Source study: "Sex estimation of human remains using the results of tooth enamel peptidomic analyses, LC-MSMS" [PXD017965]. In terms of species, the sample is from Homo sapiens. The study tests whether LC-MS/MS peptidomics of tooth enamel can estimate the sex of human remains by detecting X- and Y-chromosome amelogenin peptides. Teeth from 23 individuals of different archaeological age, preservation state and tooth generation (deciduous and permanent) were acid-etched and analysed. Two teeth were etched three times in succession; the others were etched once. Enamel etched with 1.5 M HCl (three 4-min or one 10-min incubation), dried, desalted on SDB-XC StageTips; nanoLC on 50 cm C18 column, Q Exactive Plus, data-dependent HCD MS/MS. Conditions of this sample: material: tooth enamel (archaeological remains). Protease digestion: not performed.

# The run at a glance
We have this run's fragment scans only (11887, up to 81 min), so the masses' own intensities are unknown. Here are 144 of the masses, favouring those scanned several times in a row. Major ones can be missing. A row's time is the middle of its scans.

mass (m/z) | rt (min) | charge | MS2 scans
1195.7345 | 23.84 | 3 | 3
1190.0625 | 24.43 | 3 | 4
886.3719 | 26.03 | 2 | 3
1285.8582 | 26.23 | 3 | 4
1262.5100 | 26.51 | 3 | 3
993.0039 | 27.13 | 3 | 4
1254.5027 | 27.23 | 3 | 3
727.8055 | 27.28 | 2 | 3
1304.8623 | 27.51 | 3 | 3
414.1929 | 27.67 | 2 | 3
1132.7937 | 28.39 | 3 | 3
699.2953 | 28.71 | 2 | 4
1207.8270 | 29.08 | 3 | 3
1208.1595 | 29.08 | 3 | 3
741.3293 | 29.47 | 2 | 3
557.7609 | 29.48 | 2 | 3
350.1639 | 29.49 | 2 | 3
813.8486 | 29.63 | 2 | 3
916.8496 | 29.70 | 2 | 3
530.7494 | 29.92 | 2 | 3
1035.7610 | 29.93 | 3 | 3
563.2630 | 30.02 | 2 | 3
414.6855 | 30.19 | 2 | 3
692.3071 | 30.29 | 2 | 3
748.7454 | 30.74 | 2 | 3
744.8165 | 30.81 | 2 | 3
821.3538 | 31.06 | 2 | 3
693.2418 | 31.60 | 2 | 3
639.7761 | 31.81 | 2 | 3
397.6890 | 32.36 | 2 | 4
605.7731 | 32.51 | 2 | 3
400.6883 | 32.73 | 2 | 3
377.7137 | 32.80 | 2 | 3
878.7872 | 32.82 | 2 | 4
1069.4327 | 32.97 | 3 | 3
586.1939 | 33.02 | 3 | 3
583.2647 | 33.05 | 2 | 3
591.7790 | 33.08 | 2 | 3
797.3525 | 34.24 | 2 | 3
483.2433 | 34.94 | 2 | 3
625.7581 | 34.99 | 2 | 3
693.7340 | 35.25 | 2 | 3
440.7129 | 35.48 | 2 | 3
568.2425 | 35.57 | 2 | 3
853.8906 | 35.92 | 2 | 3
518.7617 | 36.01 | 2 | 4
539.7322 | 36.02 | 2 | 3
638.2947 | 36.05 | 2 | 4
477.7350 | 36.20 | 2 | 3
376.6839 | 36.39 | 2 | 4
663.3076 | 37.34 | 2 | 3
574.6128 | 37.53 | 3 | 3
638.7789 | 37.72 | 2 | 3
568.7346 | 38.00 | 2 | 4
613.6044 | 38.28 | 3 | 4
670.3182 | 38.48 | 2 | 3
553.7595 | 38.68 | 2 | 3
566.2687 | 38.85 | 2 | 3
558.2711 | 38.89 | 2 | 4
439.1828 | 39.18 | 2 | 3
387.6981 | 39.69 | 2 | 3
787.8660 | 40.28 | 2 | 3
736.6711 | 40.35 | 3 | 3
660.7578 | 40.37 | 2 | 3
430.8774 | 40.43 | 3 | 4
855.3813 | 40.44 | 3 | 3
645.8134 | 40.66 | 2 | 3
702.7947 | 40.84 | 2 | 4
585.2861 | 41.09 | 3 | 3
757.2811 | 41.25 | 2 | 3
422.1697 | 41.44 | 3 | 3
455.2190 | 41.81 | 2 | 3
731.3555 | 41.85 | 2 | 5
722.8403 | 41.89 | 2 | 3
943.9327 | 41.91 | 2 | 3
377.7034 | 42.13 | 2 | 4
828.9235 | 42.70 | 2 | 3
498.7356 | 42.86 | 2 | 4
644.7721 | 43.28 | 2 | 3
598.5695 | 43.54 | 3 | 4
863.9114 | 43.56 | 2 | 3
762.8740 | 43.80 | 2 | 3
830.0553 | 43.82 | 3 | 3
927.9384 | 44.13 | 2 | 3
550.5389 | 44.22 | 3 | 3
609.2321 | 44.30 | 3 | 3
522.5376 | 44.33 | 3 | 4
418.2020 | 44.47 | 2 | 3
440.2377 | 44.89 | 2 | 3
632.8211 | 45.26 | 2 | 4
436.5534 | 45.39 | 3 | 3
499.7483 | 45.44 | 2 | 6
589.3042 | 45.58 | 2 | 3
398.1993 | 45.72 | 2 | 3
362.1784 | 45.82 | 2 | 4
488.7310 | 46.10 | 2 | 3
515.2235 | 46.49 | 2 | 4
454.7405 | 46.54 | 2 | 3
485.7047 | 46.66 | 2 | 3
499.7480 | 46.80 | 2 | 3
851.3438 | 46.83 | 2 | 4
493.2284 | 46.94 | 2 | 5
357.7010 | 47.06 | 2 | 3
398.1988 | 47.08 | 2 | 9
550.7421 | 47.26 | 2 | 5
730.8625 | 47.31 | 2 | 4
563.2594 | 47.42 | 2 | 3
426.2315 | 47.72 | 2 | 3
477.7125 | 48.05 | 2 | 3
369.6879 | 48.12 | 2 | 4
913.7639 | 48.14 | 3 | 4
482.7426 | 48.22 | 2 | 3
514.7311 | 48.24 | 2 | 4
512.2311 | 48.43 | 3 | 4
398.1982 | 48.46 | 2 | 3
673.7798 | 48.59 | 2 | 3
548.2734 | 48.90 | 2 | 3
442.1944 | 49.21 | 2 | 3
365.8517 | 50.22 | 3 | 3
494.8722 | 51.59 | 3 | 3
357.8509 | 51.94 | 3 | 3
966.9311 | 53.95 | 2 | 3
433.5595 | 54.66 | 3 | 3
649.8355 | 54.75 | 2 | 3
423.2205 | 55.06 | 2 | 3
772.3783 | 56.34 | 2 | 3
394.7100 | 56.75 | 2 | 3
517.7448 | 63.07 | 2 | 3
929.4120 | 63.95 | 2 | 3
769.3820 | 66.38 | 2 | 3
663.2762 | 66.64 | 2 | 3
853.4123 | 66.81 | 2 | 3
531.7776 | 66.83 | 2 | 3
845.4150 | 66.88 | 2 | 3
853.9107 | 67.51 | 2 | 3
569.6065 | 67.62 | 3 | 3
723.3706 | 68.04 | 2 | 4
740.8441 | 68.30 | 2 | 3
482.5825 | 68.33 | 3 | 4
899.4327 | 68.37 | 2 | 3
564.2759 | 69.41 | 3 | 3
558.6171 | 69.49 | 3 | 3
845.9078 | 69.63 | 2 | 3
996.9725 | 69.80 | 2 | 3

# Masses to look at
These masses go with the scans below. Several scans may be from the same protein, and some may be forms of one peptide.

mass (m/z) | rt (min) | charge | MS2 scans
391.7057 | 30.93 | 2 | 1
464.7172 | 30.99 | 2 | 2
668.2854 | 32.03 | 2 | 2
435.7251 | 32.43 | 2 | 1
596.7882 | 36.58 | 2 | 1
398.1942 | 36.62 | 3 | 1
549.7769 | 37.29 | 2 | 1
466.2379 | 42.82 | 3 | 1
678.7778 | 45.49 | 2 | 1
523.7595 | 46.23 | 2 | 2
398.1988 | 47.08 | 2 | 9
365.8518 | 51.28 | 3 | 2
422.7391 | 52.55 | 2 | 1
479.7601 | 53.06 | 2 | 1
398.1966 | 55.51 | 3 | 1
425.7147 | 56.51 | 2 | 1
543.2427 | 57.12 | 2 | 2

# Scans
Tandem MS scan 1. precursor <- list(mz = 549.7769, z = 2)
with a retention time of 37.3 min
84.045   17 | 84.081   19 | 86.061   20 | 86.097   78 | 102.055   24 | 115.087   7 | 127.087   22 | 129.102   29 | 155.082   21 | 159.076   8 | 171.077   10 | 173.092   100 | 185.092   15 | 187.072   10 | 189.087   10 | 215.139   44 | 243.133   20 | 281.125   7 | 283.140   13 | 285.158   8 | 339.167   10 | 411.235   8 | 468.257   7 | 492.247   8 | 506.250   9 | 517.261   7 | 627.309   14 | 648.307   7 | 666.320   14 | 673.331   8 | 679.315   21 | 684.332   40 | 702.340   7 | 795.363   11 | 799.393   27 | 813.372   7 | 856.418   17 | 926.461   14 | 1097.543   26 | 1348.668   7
Matched peaks: y2 +PG at 173.092, y5 +KSE at 517.261, y7 +GQ at 702.340, y8 +P at 799.393, y9 +G at 856.418, b2 +IE at 243.133, b9 at 926.461, y2-H2O at 155.082, y6-H2O at 627.309, y7-H2O at 684.332, a2 at 215.139, int(EG-CO) at 159.076, int(EG) at 187.072, int(PGQ) at 283.140, int(PGQK) at 411.235, imm E-H2O at 84.045, imm K-NH3 at 84.081, imm L/I at 86.097, imm E at 102.055
Possible sequences:
* IEGPGQKSEPG [near certain]
Protein: Dentin sialophosphoprotein (DSPP, Q9NZW4)

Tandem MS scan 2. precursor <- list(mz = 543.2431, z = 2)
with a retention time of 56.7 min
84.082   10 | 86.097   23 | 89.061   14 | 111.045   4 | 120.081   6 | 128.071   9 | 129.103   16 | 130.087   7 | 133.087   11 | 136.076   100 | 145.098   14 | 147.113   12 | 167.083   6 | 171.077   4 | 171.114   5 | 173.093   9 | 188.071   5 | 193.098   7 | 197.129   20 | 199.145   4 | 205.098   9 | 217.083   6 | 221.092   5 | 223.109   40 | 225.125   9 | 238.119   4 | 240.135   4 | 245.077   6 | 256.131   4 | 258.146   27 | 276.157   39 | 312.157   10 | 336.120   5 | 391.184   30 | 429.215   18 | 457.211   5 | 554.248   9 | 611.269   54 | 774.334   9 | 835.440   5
Matched peaks: y1 +K at 147.113, y2 +E at 276.157, y3 +D at 391.184, y4 +Y at 554.248, y5 +G at 611.269, y6 +Y at 774.334, b2 +(pyro)-QL at 225.125, b3 +S at 312.157, y1-H2O at 129.103, y1-NH3 at 130.087, y2-H2O at 258.146, b4-H2O at 457.211, a2 at 197.129, int(YG-CO) at 193.098, int(DE-CO) at 217.083, int(YG) at 221.092, int(DE) at 245.077, int(GYD) at 336.120, imm K-NH3 at 84.082, imm L/I at 86.097, imm Y at 136.076
Possible sequences:
* (pyro)-QLSYGYDEK [near certain]
Protein: Collagen alpha-1(I) chain (COL1A1, P02452)

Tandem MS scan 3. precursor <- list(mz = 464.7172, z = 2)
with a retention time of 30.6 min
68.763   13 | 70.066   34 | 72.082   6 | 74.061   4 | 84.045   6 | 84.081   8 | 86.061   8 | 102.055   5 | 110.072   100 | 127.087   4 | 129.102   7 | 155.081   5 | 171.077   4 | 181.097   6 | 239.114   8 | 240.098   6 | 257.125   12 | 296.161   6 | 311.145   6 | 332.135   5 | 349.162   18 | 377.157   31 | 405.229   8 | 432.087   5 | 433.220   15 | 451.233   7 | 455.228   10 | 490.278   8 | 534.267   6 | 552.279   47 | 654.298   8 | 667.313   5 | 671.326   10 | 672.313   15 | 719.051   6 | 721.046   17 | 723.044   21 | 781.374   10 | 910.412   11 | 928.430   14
Matched peaks: y2 +HT at 257.125, y4 +PT at 455.228, y5 +P at 552.279, b2 +(pyro)-QQ at 240.098, b3 +H at 377.157, b6 +PPT at 672.313, y1-H2O at 102.055, y2-H2O at 239.114, y5-H2O at 534.267, y6-H2O at 671.326, b6-H2O at 654.298, a1 at 84.045, a3 at 349.162, parent at 928.430, int(PPT) at 296.161, int(HPPT) at 433.220, imm P at 70.066, imm T at 74.061, imm H at 110.072
Possible sequences:
* (pyro)-QQHPPTHT [near certain]
Protein: Amelogenin, X isoform (AMELX, Q99217)

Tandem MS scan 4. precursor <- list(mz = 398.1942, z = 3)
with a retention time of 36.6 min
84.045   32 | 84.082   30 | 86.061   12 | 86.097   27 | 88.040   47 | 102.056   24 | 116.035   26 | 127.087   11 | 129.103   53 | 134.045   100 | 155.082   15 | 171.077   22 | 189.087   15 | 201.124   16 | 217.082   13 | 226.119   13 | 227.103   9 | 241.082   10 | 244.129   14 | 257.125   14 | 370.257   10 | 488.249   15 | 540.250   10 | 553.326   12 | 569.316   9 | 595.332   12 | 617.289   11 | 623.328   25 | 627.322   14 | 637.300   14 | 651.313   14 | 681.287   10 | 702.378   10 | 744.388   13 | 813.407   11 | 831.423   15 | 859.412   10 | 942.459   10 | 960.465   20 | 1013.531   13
Matched peaks: y1 +D at 134.045, b2 +TD at 217.082, b6 at 702.378, b7 +E at 831.423, b8 +E at 960.465, y1-H2O at 116.035, b7-H2O at 813.407, b8-H2O at 942.459, a2 at 189.087, imm E-H2O at 84.045, imm K-NH3 at 84.082, imm D at 88.040, imm E at 102.056
Possible sequences:
* TDKTKQEEVD [near certain]
Protein: Amelogenin, Y isoform (AMELY, Q99218)

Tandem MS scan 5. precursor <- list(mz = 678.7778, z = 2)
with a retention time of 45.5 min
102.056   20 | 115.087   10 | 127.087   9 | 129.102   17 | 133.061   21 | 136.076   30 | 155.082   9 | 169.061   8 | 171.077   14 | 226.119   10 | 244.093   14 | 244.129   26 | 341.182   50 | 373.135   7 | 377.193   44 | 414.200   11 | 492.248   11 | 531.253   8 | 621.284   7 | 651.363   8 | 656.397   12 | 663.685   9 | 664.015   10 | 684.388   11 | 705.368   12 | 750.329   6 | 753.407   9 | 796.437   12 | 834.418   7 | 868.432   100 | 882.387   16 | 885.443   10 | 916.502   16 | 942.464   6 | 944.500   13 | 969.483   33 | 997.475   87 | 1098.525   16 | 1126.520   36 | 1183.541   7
Matched peaks: nothing assigned
Possible sequences: no reliable match

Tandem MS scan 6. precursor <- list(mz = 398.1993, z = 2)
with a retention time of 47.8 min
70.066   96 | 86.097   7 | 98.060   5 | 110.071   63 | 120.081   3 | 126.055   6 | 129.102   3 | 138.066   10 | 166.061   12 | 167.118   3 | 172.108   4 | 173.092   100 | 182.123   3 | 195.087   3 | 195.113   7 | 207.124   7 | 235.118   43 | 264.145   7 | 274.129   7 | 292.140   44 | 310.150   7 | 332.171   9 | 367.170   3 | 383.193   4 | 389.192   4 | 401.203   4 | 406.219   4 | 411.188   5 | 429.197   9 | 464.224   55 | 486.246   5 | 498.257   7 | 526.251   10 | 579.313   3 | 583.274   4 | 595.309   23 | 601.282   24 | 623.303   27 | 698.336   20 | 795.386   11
Matched peaks: y2 +PG at 173.092, y3 +H at 310.150, y4 +G at 367.170, y5 +P at 464.224, y6 +H at 601.282, y7 +P at 698.336, b2 +PP at 195.113, b3 +H at 332.171, b5 +PG at 486.246, b6 +H at 623.303, y3-H2O at 292.140, a2 at 167.118, a6 at 595.309, parent-H2O^2 at 389.192, parent at 795.386, int(GH) at 195.087, int(PH-CO) at 207.124, int(PH) at 235.118, int(HPGH) at 429.197, int(PHPGH) at 526.251, imm P at 70.066, imm H at 110.071
Possible sequences:
* PPHPGHPG [very likely]
Protein: Amelogenin, X isoform (AMELX, Q99217) (or a close relative)

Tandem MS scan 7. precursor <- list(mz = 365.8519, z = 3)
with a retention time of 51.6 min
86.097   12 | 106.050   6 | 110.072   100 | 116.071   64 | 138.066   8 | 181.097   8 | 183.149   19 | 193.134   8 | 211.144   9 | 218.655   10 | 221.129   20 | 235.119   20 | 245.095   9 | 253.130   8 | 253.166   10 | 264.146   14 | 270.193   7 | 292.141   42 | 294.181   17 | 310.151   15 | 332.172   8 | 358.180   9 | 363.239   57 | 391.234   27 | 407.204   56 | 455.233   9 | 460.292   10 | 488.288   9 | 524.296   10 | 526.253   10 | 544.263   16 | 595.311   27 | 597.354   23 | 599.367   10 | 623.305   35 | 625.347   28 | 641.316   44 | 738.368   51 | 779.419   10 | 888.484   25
Matched peaks: y1 +P at 116.071, y2 +H at 253.130, y3 +G at 310.151, y4 +P at 407.204, y5 +H at 544.263, y6 +P at 641.316, y7 +P at 738.368, b2 +M(ox)P at 245.095, b3 +L at 358.180, b4 +P at 455.233, y2-H2O at 235.119, y3-H2O at 292.141, b2-CH4SO at 181.097, b3-CH4SO at 294.181, b4-CH4SO at 391.234, b5-CH4SO at 488.288, b6-CH4SO at 625.347, b8-CH4SO at 779.419, int(PL-CO) at 183.149, int(PL) at 211.144, int(PPH) at 332.172, int(PHPGH) at 526.253, int(PPHPGH) at 623.305, imm L/I at 86.097, imm H at 110.072
Possible sequences:
* M(ox)PLPPHPGHP [near certain]
Protein: Amelogenin, X isoform (AMELX, Q99217) (or a close relative)

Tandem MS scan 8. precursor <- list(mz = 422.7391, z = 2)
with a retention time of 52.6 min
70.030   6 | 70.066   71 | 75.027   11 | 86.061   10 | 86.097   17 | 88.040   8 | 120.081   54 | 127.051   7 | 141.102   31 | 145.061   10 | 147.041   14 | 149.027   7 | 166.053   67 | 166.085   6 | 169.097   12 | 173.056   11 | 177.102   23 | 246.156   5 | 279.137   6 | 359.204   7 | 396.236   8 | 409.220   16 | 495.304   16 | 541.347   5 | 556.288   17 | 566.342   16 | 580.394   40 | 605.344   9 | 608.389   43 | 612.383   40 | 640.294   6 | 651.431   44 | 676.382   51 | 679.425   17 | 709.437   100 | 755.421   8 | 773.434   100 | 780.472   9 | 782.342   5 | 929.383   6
Matched peaks: y1 +M(ox) at 166.053, y2 +I at 279.137, y5 +RLG at 605.344, y6 +A at 676.382, y7 +P at 773.434, b2 +AP at 169.097, b4 +AR at 396.236, b6 +LG at 566.342, b7 +I at 679.425, y5-CH4SO at 541.347, y6-CH4SO at 612.383, y7-CH4SO at 709.437, b5-H2O^2 at 246.156, a2 at 141.102, a7 at 651.431, int(PARLG) at 495.304, int(PARLGI) at 608.389, imm P at 70.066, imm L/I at 86.097
Possible sequences:
* APARLGIM(ox) [near certain]
Protein: Ameloblastin (AMBN, Q9NP70)

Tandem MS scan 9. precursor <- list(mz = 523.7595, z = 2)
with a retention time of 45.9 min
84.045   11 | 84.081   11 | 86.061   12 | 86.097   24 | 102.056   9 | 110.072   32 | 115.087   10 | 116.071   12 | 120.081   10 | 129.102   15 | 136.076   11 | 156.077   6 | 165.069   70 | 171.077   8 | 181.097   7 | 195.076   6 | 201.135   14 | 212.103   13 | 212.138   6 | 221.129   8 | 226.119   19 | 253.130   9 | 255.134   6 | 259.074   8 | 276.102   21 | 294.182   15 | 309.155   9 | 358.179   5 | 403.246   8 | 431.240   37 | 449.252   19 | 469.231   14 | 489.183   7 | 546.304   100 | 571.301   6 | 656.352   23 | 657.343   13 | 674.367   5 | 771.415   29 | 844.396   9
Matched peaks: y1 +P at 116.071, y2 +H at 253.130, y4 +PV at 449.252, y5 +P at 546.304, y6 +Q at 674.367, y7 +P at 771.415, b2 +M(ox)Q at 276.102, y4-H2O at 431.240, y6-NH3 at 657.343, b2-CH4SO at 212.103, b2-NH3 at 259.074, b3-CH4SO at 309.155, int(PPV) at 294.182, int(PQPPVH) at 656.352, imm Q-NH3 at 84.045, imm H at 110.072
Possible sequences:
* M(ox)QPQPPVHP [near certain]
Protein: Amelogenin, X isoform (AMELX, Q99217)

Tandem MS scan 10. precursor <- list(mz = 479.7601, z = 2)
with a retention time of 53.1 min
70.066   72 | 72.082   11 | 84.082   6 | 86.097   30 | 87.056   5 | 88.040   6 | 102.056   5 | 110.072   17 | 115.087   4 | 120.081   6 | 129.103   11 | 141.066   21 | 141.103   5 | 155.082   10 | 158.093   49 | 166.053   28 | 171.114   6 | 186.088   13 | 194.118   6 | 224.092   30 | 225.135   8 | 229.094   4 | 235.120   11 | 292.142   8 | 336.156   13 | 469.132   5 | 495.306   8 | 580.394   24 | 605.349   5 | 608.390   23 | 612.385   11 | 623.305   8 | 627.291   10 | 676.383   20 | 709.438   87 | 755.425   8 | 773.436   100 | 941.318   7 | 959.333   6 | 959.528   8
Against scan 8, the neutral mass is about 114.04 Da heavier. Recurring here: scan 8's y1, y5, y6 and y7.
Matched peaks: y1 +M(ox) at 166.053, y3 +GI at 336.156, y5 +RL at 605.349, y6 +A at 676.383, y7 +P at 773.436, b2 +NA at 186.088, y1-CH4SO at 102.056, y6-CH4SO at 612.385, y7-CH4SO at 709.438, a1 at 87.056, a2 at 158.093, int(LG) at 171.114, int(PARLG) at 495.306, int(PARLGI) at 608.390, imm P at 70.066, imm L/I at 86.097
Possible sequences:
* NAPARLGIM(ox) [near certain]
Protein: Ameloblastin (AMBN, Q9NP70)

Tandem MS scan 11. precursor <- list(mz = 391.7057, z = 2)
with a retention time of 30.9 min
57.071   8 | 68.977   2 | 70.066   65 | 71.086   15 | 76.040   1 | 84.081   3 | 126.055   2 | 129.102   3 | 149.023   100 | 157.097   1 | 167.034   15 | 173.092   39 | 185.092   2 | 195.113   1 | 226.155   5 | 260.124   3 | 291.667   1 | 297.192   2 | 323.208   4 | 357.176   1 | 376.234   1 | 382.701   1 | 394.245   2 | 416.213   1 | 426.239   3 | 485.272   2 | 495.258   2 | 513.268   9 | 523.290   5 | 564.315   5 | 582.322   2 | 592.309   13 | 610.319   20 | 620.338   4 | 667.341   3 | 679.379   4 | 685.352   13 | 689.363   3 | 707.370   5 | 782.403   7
Matched peaks: y1 +G at 76.040, y2 +P at 173.092, y3 +S at 260.124, y7 at 685.352, b2 +PP at 195.113, b3 +K at 323.208, b4 +A at 394.245, b5 +E at 523.290, b6 +S at 610.319, b7 +P at 707.370, y7-H2O at 667.341, b4-H2O at 376.234, b6-H2O at 592.309, b7-H2O at 689.363, a6 at 582.322, a7 at 679.379, parent-H2O^2 at 382.701, parent at 782.403, int(SP-CO) at 157.097, int(SP) at 185.092, int(PK) at 226.155, int(PKA) at 297.192, int(KAES) at 416.213, int(PKAES) at 513.268, imm P at 70.066, imm K-NH3 at 84.081
Possible sequences:
* PPKAESPG [near certain]
Protein: Enamelin (ENAM, Q9NRM1)

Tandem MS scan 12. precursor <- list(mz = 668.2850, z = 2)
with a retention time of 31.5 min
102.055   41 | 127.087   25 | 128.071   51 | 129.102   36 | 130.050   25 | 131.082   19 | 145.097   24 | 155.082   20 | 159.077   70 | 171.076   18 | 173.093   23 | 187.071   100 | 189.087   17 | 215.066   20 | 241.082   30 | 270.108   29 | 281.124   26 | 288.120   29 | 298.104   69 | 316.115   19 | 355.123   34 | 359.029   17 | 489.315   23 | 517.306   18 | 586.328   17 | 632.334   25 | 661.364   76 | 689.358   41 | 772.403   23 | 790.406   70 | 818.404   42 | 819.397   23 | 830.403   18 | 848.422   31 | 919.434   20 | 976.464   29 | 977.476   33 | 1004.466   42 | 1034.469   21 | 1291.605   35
Matched peaks: nothing assigned
Possible sequences: not identified

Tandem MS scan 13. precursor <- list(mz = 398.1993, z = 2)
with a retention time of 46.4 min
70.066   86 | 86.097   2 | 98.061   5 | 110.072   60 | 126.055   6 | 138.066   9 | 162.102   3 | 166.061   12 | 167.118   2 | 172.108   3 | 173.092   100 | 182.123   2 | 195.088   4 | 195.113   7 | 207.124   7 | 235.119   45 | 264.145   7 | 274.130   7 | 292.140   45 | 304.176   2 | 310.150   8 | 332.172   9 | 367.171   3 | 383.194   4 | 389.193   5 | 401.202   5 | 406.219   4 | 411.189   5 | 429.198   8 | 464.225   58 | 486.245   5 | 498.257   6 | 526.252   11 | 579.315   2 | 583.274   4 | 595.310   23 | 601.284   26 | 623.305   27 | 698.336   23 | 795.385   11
The same precursor as scan 6. Shared peaks include that scan's b5, b6, y2, y3, y4, y5, y6 and y7.
Matched peaks: y2 +PG at 173.092, y3 +H at 310.150, y4 +G at 367.171, y5 +P at 464.225, y6 +H at 601.284, y7 +P at 698.336, b2 +PP at 195.113, b3 +H at 332.172, b5 +PG at 486.245, b6 +H at 623.305, y3-H2O at 292.140, a2 at 167.118, a3 at 304.176, a6 at 595.310, parent-H2O^2 at 389.193, parent at 795.385, int(GH) at 195.088, int(PH-CO) at 207.124, int(PH) at 235.119, int(HPGH) at 429.198, int(PHPGH) at 526.252, imm P at 70.066, imm H at 110.072
Possible sequences:
* PPHPGHPG [very likely]
Protein: Amelogenin, X isoform (AMELX, Q99217) (or a close relative)

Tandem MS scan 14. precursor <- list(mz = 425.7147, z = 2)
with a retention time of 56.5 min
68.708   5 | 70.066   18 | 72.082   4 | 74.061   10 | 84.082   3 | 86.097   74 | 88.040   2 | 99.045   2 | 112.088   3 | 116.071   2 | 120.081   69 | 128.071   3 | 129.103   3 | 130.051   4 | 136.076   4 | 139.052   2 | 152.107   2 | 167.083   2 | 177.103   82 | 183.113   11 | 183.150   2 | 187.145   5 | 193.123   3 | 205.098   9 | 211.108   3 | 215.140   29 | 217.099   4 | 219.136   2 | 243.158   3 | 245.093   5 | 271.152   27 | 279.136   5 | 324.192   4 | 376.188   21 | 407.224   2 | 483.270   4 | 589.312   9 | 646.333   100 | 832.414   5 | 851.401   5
Matched peaks: y2 +PY at 279.136, y3 +P at 376.188, y5 +GR at 589.312, y6 +G at 646.333, b2 +GF at 205.098, a2 at 177.103, int(GGR) at 271.152, imm P at 70.066, imm R-NH3 at 112.088, imm F at 120.081, imm Y at 136.076
Possible sequences:
* GFGGRPPY [very likely]
Protein: Enamelin (ENAM, Q9NRM1)

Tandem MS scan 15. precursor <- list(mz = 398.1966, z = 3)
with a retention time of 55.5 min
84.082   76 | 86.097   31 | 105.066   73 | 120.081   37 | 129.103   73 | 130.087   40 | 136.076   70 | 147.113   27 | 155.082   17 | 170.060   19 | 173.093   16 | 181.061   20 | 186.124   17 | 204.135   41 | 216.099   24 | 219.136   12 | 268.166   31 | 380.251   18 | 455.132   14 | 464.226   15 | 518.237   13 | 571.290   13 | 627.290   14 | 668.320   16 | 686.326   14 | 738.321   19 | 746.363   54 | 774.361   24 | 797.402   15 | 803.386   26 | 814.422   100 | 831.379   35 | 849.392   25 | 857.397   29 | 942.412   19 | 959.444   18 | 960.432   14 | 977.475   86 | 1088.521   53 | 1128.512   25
Matched peaks: y1 +K at 147.113, y2 +G at 204.135, y5 +YGF at 571.290, y7 +SR at 814.422, b2 +SQ at 216.099, y1-H2O at 129.103, y1-NH3 at 130.087, y2-H2O at 186.124, y7-NH3 at 797.402, y9-NH3 at 1088.521, int(SRYG) at 464.226, imm K-NH3 at 84.082, imm F at 120.081, imm Y at 136.076
Possible sequences:
* SQYSRYGFGK [near certain]
Protein: Ameloblastin (AMBN, Q9NP70)

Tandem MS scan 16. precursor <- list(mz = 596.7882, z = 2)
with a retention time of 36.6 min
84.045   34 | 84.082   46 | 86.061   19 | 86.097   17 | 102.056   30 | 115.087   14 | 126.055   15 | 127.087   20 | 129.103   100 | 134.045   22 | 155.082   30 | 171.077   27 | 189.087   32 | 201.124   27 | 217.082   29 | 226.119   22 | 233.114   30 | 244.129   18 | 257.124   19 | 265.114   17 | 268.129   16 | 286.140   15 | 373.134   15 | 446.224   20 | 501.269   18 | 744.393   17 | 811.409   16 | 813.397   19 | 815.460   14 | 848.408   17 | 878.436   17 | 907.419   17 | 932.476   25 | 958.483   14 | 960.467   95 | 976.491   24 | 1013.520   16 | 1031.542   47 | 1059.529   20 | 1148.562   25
Same neutral mass as scan 4, at another charge and at about the same time. Shared peaks include scan 4's b2, b8 and y1.
Matched peaks: y1 +D at 134.045, y2 +V at 233.114, y7 at 848.408, y8 +K at 976.491, b2 +TD at 217.082, b4 +KT at 446.224, b8 at 960.467, b9 +V at 1059.529, y8-H2O at 958.483, a2 at 189.087, a8 at 932.476, a9 at 1031.542, imm E-H2O at 84.045, imm K-NH3 at 84.082, imm E at 102.056
Possible sequences:
* TDKTKQEEVD [near certain]
Protein: Amelogenin, Y isoform (AMELY, Q99218)

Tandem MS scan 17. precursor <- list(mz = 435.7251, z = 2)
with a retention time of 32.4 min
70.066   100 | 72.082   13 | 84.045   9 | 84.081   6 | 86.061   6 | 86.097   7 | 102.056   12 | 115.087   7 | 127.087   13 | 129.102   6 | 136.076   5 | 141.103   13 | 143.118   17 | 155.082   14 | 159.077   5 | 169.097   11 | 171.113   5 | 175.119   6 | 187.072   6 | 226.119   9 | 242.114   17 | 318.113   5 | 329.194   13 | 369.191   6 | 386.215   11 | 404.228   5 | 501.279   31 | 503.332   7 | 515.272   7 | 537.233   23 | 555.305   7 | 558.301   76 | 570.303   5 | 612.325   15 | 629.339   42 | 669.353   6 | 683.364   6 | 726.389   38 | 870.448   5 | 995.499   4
Matched peaks: y1 +R at 175.119, y4 +TGA at 404.228, y5 +P at 501.279, y6 +G at 558.301, y7 +A at 629.339, y8 +P at 726.389, b3 +SGP at 242.114, y4-H2O at 386.215, parent at 870.448, int(GP-CO) at 127.087, int(PA-CO) at 141.103, int(GP) at 155.082, int(TG) at 159.077, int(PA) at 169.097, int(GPA) at 226.119, imm P at 70.066
Possible sequences:
* SGPAGPTGAR [near certain]
Protein: Collagen alpha-1(I) chain (COL1A1, P02452)

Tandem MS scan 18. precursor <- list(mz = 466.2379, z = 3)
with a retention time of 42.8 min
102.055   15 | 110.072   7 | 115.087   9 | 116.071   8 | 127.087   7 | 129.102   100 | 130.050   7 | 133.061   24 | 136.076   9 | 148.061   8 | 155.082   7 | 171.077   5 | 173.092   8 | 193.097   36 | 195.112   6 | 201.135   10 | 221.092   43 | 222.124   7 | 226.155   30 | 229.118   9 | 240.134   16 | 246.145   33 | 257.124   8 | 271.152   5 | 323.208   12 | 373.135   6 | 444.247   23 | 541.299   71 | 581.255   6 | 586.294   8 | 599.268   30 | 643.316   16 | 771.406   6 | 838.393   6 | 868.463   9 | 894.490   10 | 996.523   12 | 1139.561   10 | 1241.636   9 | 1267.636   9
Matched peaks: y1 +E at 148.061, y4 +PKA at 444.247, y5 +P at 541.299, y5^2 at 271.152, y10 at 1139.561, y1-H2O at 130.050, b2-H2O at 240.134, b7-H2O at 838.393, a1 at 102.055, int(PPK) at 323.208, int(PKEED) at 599.268
Possible sequences:
* EKPKEEDPPKAE [very likely]
Protein: Enamelin (ENAM, Q9NRM1)

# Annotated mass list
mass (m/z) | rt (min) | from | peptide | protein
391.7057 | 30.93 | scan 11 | PPKAESPG | ENAM
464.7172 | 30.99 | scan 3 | (pyro)-QQHPPTHT | AMELX
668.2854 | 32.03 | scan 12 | unknown | -
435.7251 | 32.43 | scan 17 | SGPAGPTGAR | COL1A1
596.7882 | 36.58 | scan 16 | TDKTKQEEVD | AMELY
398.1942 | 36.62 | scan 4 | TDKTKQEEVD | AMELY
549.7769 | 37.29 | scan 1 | IEGPGQKSEPG | DSPP
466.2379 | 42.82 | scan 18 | EKPKEEDPPKAE | ENAM
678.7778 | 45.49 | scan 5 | unknown | -
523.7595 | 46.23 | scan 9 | M(ox)QPQPPVHP | AMELX
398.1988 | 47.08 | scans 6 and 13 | PPHPGHPG | AMELX (or a close relative)
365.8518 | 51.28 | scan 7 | M(ox)PLPPHPGHP | AMELX (or a close relative)
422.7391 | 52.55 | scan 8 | APARLGIM(ox) | AMBN
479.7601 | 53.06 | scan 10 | NAPARLGIM(ox) | AMBN
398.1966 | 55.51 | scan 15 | SQYSRYGFGK | AMBN
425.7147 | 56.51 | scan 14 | GFGGRPPY | ENAM
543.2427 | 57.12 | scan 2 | (pyro)-QLSYGYDEK | COL1A1

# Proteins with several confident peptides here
- Scans 2 and 17: 2 peptides of Collagen alpha-1(I) chain (COL1A1, P02452). These scans cover residues 162-170 and 787-796 of its 1464 residues.
- Scans 3, 6, 7, 9 and 13: 4 peptides of Amelogenin, X isoform (AMELX, Q99217). These scans cover residues 17-27, 71-78 and 140-148 of its 191 residues. 2 of the peptides could also come from a close relative.
- Scans 8, 10 and 15: 3 peptides of Ameloblastin (AMBN, Q9NP70). These scans cover residues 60-69 and 252-260 of its 447 residues.
- Scans 11, 14 and 18: 3 peptides of Enamelin (ENAM, Q9NRM1). These scans cover residues 207-214 and 225-239 of its 1142 residues.